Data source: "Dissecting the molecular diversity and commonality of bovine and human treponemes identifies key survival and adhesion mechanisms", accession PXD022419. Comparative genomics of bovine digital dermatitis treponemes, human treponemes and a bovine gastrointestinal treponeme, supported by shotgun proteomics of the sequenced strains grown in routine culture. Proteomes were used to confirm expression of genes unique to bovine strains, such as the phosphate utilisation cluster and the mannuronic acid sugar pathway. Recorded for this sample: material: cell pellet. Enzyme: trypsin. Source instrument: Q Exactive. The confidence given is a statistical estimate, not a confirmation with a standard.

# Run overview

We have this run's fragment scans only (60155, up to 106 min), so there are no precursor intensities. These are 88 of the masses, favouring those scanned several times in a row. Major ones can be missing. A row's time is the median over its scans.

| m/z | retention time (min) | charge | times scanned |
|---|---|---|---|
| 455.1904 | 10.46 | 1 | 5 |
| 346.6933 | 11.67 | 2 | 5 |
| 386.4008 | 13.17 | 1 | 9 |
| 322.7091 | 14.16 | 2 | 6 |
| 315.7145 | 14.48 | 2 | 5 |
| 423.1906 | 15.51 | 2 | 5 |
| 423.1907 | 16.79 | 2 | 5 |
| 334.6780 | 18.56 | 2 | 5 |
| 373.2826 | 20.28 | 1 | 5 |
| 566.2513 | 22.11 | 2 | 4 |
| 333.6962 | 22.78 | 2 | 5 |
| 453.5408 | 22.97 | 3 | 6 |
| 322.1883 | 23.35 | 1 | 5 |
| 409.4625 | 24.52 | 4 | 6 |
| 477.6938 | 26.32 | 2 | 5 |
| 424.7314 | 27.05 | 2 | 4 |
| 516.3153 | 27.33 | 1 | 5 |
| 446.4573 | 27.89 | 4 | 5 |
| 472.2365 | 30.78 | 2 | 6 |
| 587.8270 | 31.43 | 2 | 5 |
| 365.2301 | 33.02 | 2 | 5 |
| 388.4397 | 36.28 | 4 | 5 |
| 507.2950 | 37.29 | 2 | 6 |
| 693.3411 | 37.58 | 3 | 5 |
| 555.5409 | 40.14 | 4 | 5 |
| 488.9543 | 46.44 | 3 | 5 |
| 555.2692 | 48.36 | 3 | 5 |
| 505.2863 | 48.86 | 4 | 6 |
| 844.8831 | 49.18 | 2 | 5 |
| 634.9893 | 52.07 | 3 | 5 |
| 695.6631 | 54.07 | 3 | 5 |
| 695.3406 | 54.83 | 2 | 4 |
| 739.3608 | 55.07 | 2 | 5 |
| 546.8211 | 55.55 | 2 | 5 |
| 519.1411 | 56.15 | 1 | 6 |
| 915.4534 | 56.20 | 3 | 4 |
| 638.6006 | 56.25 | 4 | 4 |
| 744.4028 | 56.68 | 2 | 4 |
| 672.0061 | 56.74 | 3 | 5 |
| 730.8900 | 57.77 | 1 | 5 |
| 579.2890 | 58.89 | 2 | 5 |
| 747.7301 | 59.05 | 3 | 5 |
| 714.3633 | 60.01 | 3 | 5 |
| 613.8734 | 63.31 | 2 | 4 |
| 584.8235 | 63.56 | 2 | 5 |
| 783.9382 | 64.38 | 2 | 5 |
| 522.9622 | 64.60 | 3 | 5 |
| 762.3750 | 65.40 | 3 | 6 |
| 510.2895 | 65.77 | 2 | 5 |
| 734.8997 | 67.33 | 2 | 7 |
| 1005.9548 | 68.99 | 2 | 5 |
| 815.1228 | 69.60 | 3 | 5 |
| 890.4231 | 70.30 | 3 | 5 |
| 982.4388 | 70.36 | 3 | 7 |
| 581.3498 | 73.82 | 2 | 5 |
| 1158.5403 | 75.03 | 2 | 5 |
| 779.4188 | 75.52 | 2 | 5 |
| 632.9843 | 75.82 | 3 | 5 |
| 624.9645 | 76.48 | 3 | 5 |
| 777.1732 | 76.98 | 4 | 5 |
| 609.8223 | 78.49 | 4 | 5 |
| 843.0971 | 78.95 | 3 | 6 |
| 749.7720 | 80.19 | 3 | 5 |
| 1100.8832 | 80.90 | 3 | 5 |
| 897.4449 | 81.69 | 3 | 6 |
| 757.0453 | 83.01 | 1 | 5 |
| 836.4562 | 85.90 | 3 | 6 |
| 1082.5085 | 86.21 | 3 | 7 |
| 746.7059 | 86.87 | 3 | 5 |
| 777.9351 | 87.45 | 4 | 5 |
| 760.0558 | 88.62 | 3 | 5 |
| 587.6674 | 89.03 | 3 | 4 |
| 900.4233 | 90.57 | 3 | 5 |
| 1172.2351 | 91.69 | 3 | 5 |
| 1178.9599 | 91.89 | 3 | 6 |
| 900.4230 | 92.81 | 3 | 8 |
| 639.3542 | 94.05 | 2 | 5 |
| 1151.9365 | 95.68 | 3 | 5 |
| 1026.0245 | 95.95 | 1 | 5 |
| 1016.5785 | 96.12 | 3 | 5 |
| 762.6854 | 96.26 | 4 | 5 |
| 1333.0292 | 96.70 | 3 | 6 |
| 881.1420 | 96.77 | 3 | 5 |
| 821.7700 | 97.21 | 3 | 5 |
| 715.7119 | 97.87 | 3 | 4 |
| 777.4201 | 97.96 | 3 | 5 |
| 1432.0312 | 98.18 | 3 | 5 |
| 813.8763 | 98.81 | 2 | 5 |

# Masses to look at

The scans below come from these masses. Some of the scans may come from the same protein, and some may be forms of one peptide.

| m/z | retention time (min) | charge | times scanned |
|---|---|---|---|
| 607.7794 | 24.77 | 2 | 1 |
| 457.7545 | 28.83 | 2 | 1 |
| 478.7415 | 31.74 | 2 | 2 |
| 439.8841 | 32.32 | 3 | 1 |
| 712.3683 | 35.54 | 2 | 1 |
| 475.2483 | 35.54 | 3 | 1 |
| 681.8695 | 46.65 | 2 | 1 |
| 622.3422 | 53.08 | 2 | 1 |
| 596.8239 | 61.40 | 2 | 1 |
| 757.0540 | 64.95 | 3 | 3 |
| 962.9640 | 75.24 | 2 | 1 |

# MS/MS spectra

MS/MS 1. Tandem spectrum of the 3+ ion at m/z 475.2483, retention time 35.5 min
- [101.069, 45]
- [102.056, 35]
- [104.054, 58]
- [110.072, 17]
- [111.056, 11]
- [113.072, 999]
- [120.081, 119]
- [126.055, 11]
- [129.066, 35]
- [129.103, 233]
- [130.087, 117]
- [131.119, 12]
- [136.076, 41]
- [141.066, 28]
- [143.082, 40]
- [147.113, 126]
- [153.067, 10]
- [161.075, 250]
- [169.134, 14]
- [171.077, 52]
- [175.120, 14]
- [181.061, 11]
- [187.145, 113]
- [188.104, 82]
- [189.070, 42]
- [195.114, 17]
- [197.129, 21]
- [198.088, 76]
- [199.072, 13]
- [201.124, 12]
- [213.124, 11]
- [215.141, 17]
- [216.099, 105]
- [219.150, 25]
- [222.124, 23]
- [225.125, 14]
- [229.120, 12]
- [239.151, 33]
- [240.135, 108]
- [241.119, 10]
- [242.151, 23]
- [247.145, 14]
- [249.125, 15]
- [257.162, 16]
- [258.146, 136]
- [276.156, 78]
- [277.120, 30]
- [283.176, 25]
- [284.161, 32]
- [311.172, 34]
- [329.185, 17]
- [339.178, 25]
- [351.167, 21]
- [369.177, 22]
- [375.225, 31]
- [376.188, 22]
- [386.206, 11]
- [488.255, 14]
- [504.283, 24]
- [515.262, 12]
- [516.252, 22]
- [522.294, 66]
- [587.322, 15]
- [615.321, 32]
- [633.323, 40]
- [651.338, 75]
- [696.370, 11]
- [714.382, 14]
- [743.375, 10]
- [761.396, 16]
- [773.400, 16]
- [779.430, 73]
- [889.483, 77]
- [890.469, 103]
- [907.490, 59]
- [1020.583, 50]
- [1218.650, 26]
Labelled peaks: 147.11: y1 +K, 276.16: y2 +E, 375.23: y3 +V, 522.29: y4 +F, 651.34: y5 +E, 779.43: y6 +K, 907.49: y7 +Q, 1020.58: y8 +I, 189.07: b2 +GM, 773.40: b7, 129.10: y1-H2O, 130.09: y1-NH3, 258.15: y2-H2O, 504.28: y4-H2O, 633.32: y5-H2O, 889.48: y7-H2O, 890.47: y7-NH3, 1218.65: y10-NH3, 516.25: b9-H2O 2+, 161.08: a2, 311.17: internal-NTI-H2O, 329.19: internal-NTI, 376.19: internal-EFV, 386.21: internal-QKE, 102.06: E immonium, 104.05: M immonium, 120.08: F immonium
Peptide call: GMNTIQKEFVEK
P(correct): 99%
Protein: Cytochrome bd ubiquinol oxidase subunit 1 (cydA, A0A0B7GTI3, Treponema phagedenis)

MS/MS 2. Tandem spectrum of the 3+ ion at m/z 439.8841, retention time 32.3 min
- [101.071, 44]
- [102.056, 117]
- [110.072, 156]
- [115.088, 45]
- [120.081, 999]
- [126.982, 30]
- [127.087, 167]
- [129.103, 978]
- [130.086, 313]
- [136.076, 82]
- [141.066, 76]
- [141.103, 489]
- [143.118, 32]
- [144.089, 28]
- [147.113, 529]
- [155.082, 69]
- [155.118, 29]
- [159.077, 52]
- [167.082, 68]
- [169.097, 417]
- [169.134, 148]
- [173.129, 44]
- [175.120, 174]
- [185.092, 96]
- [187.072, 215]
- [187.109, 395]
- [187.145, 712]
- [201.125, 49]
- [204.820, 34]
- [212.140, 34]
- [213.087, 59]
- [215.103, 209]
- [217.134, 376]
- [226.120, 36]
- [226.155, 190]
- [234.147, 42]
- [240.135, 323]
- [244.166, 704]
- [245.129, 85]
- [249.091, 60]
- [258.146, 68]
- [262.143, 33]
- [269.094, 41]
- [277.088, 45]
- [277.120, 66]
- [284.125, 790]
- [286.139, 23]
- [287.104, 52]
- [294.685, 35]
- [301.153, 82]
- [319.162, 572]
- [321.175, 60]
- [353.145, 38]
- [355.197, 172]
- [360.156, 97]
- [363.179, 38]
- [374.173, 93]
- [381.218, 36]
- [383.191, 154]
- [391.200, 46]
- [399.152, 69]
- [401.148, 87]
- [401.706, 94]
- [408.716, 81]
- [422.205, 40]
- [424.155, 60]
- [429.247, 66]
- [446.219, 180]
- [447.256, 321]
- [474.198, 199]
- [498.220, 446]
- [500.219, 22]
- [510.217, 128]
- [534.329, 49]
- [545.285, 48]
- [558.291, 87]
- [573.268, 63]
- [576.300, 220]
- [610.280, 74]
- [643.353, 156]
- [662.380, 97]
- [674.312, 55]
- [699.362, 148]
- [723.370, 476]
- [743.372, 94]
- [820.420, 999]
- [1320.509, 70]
Labelled peaks: 147.11: y1 +K, 262.14: y2 +D, 319.16: y3 +G, 447.26: y4 +K, 576.30: y5 +E, 723.37: y6 +F, 820.42: y7 +P, 169.10: b2 +PA, 284.13: b3 +D, 383.19: b4 +V, 498.22: b5 +D, 129.10: y1-H2O, 130.09: y1-NH3, 301.15: y3-H2O, 429.25: y4-H2O, 558.29: y5-H2O, 401.71: y7-H2O 2+, 141.10: a2, 355.20: a4, 159.08: internal-AD-CO, 185.09: internal-DP-CO, 187.07: internal-AD, 187.11: internal-DV-CO, 213.09: internal-DP, 215.10: internal-DV, 217.13: internal-PF-CO, 240.14: internal-EK-H2O, 245.13: internal-PF, 258.15: internal-EK, 277.12: internal-FE, 286.14: internal-ADV, 360.16: internal-DPF, 374.17: internal-PFE, 674.31: internal-PFEKGD, 102.06: E immonium, 120.08: F immonium
Peptide call: PADVDPFEKGDK
P(correct): 99%
Protein: Cytochrome bd ubiquinol oxidase subunit 1 (cydA, A0A0B7GTI3, Treponema phagedenis)

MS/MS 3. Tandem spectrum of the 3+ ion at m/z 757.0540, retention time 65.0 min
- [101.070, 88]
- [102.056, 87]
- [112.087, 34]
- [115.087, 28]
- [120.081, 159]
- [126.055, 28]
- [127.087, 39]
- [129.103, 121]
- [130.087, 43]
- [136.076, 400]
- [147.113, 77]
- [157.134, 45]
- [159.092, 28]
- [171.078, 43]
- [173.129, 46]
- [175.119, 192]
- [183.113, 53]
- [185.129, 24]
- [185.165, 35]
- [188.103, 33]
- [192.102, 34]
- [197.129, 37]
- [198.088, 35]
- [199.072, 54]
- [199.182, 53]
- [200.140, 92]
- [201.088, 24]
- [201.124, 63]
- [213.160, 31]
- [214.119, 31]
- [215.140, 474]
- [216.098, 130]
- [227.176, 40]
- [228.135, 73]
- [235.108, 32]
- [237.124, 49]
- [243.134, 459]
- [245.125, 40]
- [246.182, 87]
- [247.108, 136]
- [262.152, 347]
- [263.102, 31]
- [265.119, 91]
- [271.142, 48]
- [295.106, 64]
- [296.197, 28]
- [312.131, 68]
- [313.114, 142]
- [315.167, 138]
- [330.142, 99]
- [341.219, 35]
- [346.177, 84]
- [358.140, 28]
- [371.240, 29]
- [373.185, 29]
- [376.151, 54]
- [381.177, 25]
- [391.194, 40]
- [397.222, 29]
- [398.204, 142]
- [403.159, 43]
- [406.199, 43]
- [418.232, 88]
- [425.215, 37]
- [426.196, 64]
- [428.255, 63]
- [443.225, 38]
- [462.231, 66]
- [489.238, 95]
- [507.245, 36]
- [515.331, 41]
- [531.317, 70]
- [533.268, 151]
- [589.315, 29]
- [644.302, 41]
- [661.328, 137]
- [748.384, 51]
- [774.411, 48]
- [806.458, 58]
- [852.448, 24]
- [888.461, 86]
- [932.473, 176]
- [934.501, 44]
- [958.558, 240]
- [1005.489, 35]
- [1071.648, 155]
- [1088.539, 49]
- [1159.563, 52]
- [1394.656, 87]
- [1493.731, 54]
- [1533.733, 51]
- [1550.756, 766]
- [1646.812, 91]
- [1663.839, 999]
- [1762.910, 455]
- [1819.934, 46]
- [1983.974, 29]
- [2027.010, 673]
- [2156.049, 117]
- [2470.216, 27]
Labelled peaks: -
Peptide call: not identified
Several fragments fit a peptide of similar m/z: QSNIISINLLGDVK (2+), giving 147.11: y1, 216.10: b2, 246.18: y2, 330.14: b3, 418.23: y4, 443.23: b4, 531.32: y5, 958.56: y9, 1071.65: y10

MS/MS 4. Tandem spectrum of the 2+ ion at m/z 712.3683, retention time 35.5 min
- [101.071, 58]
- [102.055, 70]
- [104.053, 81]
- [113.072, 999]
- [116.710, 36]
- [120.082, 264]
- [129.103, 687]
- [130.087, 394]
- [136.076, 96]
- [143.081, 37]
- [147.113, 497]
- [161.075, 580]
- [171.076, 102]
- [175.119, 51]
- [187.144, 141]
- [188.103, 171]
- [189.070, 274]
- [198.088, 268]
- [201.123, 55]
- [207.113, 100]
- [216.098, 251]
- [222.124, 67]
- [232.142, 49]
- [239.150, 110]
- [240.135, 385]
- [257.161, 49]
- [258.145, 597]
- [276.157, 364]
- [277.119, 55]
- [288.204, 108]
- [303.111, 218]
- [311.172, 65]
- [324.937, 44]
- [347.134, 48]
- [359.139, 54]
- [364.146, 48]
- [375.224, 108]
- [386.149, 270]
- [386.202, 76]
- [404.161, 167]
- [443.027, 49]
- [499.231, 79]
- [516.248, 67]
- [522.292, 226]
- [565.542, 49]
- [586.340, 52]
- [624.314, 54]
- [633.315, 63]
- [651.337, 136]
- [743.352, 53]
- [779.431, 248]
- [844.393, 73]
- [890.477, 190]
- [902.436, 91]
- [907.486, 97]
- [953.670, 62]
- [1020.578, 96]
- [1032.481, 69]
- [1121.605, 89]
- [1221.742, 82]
The same neutral mass as scan 1, at another charge and at about the same time. Shared peaks include that scan's y1, y2, y3, y4, y5, y6, y7 and y8.
Labelled peaks: 147.11: y1 +K, 276.16: y2 +E, 375.22: y3 +V, 522.29: y4 +F, 651.34: y5 +E, 779.43: y6 +K, 907.49: y7 +Q, 1020.58: y8 +I, 1121.61: y9 +T, 189.07: b2 +GM, 303.11: b3 +N, 404.16: b4 +T, 902.44: b8, 129.10: y1-H2O, 130.09: y1-NH3, 258.15: y2-H2O, 633.32: y5-H2O, 890.48: y7-NH3, 386.15: b4-H2O, 499.23: b5-H2O, 1032.48: b9-NH3, 516.25: b9-H2O 2+, 161.08: a2, 188.10: internal-NT-CO, 198.09: internal-NT-H2O, 216.10: internal-NT, 257.16: internal-QK, 277.12: internal-EF, 386.20: internal-QKE, 101.07: Q immonium, 102.06: E immonium, 104.05: M immonium, 120.08: F immonium
Peptide call: GMNTIQKEFVEK
P(correct): 99%
Protein: Cytochrome bd ubiquinol oxidase subunit 1 (cydA, A0A0B7GTI3, Treponema phagedenis)

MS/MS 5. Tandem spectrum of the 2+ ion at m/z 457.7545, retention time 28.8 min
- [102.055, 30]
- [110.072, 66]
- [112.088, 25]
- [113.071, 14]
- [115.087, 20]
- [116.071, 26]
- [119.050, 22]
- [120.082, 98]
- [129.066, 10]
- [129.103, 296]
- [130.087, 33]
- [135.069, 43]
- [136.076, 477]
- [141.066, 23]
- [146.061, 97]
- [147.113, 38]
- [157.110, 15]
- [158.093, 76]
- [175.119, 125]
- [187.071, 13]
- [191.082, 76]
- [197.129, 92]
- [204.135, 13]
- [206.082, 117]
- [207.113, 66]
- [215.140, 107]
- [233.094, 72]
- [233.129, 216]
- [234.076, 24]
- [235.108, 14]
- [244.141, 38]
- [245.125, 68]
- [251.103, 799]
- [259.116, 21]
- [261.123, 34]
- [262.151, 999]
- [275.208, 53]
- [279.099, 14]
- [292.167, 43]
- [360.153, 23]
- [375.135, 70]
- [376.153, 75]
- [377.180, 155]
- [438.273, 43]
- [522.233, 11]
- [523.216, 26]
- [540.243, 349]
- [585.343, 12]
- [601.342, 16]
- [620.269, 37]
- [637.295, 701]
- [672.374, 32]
Labelled peaks: 147.11: y1 +K, 275.21: y2 +K, 438.27: y3 +Y, 585.34: y4 +F, 672.37: y5 +S, 129.10: y1-H2O, 130.09: y1-NH3, 102.06: a1, 215.14: a2, 120.08: F immonium, 136.08: Y immonium
Peptide call: ELSFYKK
P(correct): 80%
Protein: Cytochrome bd ubiquinol oxidase subunit 1 (cydA, A0A0B7GTI3, Treponema phagedenis), if the peptide is right
Another precursor seems to contribute: DYPYDSR (2+), giving 175.12: y1, 262.15: y2, 279.10: b2, 376.15: b3, 377.18: y3, 540.24: y4, 637.30: y5

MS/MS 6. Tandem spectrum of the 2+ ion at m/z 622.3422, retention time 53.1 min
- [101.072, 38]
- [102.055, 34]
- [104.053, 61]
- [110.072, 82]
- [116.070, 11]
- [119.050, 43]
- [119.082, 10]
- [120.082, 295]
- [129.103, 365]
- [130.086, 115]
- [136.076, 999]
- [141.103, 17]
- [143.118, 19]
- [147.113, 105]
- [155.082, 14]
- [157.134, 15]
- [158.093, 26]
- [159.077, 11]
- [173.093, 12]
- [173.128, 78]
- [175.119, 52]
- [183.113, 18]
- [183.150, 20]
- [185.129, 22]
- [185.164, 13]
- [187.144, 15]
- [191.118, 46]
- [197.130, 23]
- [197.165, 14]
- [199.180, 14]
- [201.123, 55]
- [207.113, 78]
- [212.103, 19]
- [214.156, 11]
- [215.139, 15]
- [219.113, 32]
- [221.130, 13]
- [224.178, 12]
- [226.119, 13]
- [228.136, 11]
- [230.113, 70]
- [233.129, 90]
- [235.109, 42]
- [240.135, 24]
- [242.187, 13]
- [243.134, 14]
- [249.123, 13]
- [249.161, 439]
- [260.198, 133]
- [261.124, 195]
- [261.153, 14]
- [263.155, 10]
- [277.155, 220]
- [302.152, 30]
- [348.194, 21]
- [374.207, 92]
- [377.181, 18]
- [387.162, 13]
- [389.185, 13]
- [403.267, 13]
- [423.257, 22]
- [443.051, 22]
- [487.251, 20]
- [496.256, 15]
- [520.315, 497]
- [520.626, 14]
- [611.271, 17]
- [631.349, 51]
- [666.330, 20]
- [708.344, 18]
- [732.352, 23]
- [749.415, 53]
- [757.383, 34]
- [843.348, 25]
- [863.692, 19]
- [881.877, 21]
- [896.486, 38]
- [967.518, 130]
Labelled peaks: 147.11: y1 +K, 260.20: y2 +L, 423.26: y3 +Y, 520.32: y4 +P, 749.42: y6 +TQ, 896.49: y7 +F, 967.52: y8 +A, 277.16: b2 +IY, 348.19: b3 +A, 129.10: y1-H2O, 130.09: y1-NH3, 242.19: y2-H2O, 631.35: y5-NH3, 249.16: a2, 191.12: internal-AF-CO, 207.11: internal-YA-CO, 212.10: internal-TQ-H2O, 219.11: internal-AF, 221.13: internal-FT-CO, 226.12: internal-QP, 230.11: internal-TQ, 233.13: internal-PY-CO, 235.11: internal-YA, 249.12: internal-FT, 261.12: internal-PY, 374.21: internal-PYL, 377.18: internal-FTQ, 389.19: internal-QPY, 101.07: Q immonium, 120.08: F immonium, 136.08: Y immonium
Peptide call: IYAFTQPYLK
P(correct): 99%
Protein: ABC transporter, substrate-binding protein, family 3 (FUT82_08310, A0A0B7H159, Treponema phagedenis)

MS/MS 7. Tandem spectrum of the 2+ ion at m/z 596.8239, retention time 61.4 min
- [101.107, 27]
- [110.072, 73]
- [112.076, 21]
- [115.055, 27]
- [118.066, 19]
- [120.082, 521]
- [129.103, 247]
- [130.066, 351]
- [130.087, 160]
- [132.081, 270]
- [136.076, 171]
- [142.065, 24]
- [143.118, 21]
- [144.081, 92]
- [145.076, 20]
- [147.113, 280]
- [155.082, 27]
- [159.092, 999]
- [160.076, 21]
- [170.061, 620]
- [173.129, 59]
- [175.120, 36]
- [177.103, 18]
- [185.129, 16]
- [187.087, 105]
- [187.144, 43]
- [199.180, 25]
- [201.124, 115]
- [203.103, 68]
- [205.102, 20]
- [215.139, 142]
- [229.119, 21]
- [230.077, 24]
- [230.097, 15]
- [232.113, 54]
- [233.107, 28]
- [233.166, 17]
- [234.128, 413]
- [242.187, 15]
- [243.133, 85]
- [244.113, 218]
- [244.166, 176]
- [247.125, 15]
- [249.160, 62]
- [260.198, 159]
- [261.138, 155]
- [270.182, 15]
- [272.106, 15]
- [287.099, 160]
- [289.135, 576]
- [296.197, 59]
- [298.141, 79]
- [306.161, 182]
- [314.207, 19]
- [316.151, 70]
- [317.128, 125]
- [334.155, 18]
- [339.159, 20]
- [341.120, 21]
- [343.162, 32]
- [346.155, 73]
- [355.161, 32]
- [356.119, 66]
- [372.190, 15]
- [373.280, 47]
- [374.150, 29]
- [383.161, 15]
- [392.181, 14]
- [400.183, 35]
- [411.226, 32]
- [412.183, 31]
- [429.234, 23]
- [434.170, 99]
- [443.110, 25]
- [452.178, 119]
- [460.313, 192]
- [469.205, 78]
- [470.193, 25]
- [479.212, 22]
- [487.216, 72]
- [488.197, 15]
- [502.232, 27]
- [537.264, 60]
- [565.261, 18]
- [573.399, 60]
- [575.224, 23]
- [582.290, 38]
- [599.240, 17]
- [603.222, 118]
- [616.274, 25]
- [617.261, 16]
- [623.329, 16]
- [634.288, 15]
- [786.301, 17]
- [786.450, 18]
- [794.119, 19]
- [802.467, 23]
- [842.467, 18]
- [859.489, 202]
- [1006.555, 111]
Labelled peaks: 147.11: y1 +K, 260.20: y2 +I, 373.28: y3 +I, 460.31: y4 +S, 573.40: y5 +I, 802.47: y7 +ND, 859.49: y8 +G, 1006.56: y9 +F, 334.16: b2 +WF, 129.10: y1-H2O, 130.09: y1-NH3, 242.19: y2-H2O, 842.47: y8-NH3, 488.20: b4-NH3, 603.22: b5-NH3, 306.16: a2, 287.10: internal-GND, 296.20: internal-ISI-H2O, 298.14: internal-DIS-H2O, 314.21: internal-ISI, 316.15: internal-DIS, 343.16: internal-NDI, 400.18: internal-GNDI, 429.23: internal-DISI, 434.17: internal-FGND, 101.11: K immonium, 120.08: F immonium, 159.09: W immonium
Peptide call: WFGNDISIIK
P(correct): 99%
Protein: ABC transporter, substrate-binding protein, family 3 (FUT82_08310, A0A0B7H159, Treponema phagedenis)

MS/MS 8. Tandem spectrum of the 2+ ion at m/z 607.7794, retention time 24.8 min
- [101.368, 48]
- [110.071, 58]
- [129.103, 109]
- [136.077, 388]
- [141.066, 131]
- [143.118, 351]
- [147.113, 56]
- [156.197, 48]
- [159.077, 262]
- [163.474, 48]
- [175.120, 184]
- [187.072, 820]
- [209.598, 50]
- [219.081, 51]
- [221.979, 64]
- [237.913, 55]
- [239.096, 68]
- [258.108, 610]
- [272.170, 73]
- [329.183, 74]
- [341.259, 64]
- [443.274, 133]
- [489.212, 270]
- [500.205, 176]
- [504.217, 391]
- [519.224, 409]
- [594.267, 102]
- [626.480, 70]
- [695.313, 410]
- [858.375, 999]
Labelled peaks: 175.12: y1 +R, 594.27: y5, 695.31: y6 +T, 858.38: y7 +Y, 187.07: b2 +GE, 258.11: b3 +A, 159.08: a2, 136.08: Y immonium
Peptide call: GEAVYTC(cam)TTGR
P(correct): 99%
Protein: Uncharacterized protein (FUT82_11745, A0A0B7GZD6, Treponema phagedenis)

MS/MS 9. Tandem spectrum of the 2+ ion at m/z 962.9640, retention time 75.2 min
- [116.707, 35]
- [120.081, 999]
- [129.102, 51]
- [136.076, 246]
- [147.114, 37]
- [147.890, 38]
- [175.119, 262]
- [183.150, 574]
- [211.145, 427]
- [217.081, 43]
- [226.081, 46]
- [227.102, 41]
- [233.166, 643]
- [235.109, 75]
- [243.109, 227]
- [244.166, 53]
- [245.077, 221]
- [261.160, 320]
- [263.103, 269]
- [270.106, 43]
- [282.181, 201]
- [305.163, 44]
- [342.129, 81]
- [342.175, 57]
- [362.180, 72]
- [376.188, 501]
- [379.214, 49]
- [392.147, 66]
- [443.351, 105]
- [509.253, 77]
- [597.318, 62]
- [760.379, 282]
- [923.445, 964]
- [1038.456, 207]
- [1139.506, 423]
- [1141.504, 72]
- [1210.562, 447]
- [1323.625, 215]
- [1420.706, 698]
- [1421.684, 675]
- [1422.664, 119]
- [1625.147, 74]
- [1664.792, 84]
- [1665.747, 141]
Labelled peaks: 175.12: y1 +R, 379.21: y3 +GF, 597.32: y5 +AF, 760.38: y6 +Y, 923.45: y7 +Y, 1038.46: y8 +D, 1139.51: y9 +T, 1210.56: y10 +A, 1323.63: y11 +L, 1420.71: y12 +P, 1664.79: y14 +DE, 261.16: b2 +IF, 376.19: b3 +D, 305.16: y2-NH3, 362.18: y3-NH3, 509.25: y4-NH3, 233.17: a2, 183.15: internal-PL-CO, 211.15: internal-PL, 217.08: internal-TD, 227.10: internal-EP, 235.11: internal-YA, 245.08: internal-DE, 263.10: internal-FD, 282.18: internal-PLA, 342.13: internal-DEP, 392.15: internal-FDE, 120.08: F immonium, 136.08: Y immonium
Peptide call: IFDEPLATDYYAFGFR
P(correct): 99%
Protein: ABC transporter, substrate-binding protein, family 3 (FUT82_08310, A0A0B7H159, Treponema phagedenis)

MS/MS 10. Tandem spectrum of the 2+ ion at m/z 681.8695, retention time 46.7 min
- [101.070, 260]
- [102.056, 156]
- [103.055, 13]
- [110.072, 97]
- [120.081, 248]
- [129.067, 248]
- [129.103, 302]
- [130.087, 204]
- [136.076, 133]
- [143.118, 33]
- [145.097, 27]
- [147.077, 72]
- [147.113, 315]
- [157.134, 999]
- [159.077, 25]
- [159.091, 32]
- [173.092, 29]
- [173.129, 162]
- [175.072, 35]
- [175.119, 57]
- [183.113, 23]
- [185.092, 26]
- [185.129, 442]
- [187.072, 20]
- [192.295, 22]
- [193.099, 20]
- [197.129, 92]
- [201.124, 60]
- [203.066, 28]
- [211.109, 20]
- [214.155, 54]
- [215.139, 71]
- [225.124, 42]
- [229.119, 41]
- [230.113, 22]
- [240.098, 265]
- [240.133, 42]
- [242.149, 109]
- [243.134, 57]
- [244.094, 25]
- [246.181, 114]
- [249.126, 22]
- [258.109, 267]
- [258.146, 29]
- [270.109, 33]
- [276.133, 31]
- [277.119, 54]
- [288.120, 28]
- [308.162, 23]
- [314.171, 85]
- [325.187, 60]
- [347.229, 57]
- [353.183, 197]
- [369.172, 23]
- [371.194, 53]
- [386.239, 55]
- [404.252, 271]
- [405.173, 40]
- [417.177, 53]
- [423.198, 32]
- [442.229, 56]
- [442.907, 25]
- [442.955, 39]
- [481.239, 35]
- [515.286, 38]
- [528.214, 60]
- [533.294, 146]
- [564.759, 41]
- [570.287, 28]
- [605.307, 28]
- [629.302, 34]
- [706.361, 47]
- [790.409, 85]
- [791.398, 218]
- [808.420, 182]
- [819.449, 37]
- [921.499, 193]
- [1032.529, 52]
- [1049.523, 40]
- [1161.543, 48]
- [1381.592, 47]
Labelled peaks: 147.11: y1 +K, 246.18: y2 +V, 347.23: y3 +T, 404.25: y4 +G, 533.29: y5 +E, 808.42: y7 +QF, 921.50: y8 +I, 185.13: b2 +AL, 314.17: b3 +E, 442.23: b4 +Q, 129.10: y1-H2O, 130.09: y1-NH3, 386.24: y4-H2O, 515.29: y5-H2O, 790.41: y7-H2O, 791.40: y7-NH3, 1032.53: y9-NH3, 157.13: a2, 159.08: internal-GT, 173.13: internal-TV-CO, 183.11: internal-TV-H2O, 187.07: internal-EG, 201.12: internal-TV, 214.16: internal-QI-CO, 215.14: internal-LE-CO, 225.12: internal-LE-H2O, 230.11: internal-EQ-CO, 240.10: internal-EQ-H2O, 240.13: internal-GTV-H2O, 242.15: internal-QI, 243.13: internal-LE, 258.11: internal-EQ, 258.15: internal-GTV, 270.11: internal-EGT-H2O, 276.13: internal-QF, 277.12: internal-FE, 288.12: internal-EGT, 353.18: internal-LEQ-H2O, 371.19: internal-LEQ, 101.07: Q immonium, 102.06: E immonium, 120.08: F immonium
Peptide call: ALEQIQFEGTVK
P(correct): 99%
Protein: ABC transporter, substrate-binding protein, family 3 (FUT82_08310, A0A0B7H159, Treponema phagedenis)

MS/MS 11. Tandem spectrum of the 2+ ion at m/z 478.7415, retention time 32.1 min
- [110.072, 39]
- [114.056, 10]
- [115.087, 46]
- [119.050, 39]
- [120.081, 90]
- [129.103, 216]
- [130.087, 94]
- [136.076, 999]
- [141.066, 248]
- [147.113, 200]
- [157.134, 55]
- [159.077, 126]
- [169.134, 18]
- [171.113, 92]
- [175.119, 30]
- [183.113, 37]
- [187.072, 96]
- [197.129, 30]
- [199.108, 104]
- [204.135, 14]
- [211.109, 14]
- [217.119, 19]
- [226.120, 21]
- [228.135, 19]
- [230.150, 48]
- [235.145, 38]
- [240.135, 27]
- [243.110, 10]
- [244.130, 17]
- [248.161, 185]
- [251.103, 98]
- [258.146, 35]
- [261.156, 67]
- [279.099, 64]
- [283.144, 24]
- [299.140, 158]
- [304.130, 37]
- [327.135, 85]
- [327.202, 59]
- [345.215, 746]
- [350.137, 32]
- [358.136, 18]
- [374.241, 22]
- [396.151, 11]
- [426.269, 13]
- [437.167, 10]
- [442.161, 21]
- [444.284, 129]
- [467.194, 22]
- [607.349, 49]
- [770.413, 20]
Labelled peaks: 147.11: y1 +K, 248.16: y2 +T, 345.22: y3 +P, 444.28: y4 +V, 607.35: y5 +Y, 770.41: y6 +Y, 187.07: b2 +AD, 350.14: b3 +Y, 129.10: y1-H2O, 130.09: y1-NH3, 230.15: y2-H2O, 327.20: y3-H2O, 426.27: y4-H2O, 159.08: a2, 169.13: internal-VP-CO, 171.11: internal-PT-CO, 197.13: internal-VP, 199.11: internal-PT, 251.10: internal-DY-CO, 279.10: internal-DY, 299.14: internal-YY-CO, 327.14: internal-YY, 442.16: internal-DYY, 136.08: Y immonium
Peptide call: ADYYVPTK
P(correct): 99%
Protein: Cytochrome bd ubiquinol oxidase subunit 1 (cydA, A0A0B7GTI3, Treponema phagedenis)

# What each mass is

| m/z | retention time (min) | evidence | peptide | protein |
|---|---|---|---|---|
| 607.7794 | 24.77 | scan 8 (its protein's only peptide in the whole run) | GEAVYTC(cam)TTGR | Uncharacterized protein (A0A0B7GZD6) (rests on one peptide) |
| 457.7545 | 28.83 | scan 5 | ELSFYKK (uncertain) | cydA, if the peptide is right |
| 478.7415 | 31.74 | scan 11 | ADYYVPTK | cydA |
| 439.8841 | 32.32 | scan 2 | PADVDPFEKGDK | cydA |
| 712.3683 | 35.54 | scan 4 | GMNTIQKEFVEK | cydA |
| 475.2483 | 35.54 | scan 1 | GMNTIQKEFVEK | cydA |
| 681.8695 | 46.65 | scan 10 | ALEQIQFEGTVK | ABC transporter, substrate-binding protein, family 3 (A0A0B7H159) |
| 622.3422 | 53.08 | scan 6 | IYAFTQPYLK | ABC transporter, substrate-binding protein, family 3 (A0A0B7H159) |
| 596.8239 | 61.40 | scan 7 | WFGNDISIIK | ABC transporter, substrate-binding protein, family 3 (A0A0B7H159) |
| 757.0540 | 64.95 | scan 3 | unknown | - |
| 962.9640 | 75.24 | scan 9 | IFDEPLATDYYAFGFR | ABC transporter, substrate-binding protein, family 3 (A0A0B7H159) |

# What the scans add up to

- Scans 1, 2, 4 and 11: 3 peptides of Cytochrome bd ubiquinol oxidase subunit 1 (cydA, A0A0B7GTI3, Treponema phagedenis). These scans cover residues 301-312, 324-331 and 456-467 of its 467 residues. Scan 5 may belong here too.
- Scans 6, 7, 9 and 10: 4 peptides of ABC transporter, substrate-binding protein, family 3 (FUT82_08310, A0A0B7H159, Treponema phagedenis). These scans cover residues 118-127, 217-232, 245-256 and 262-271 of its 273 residues.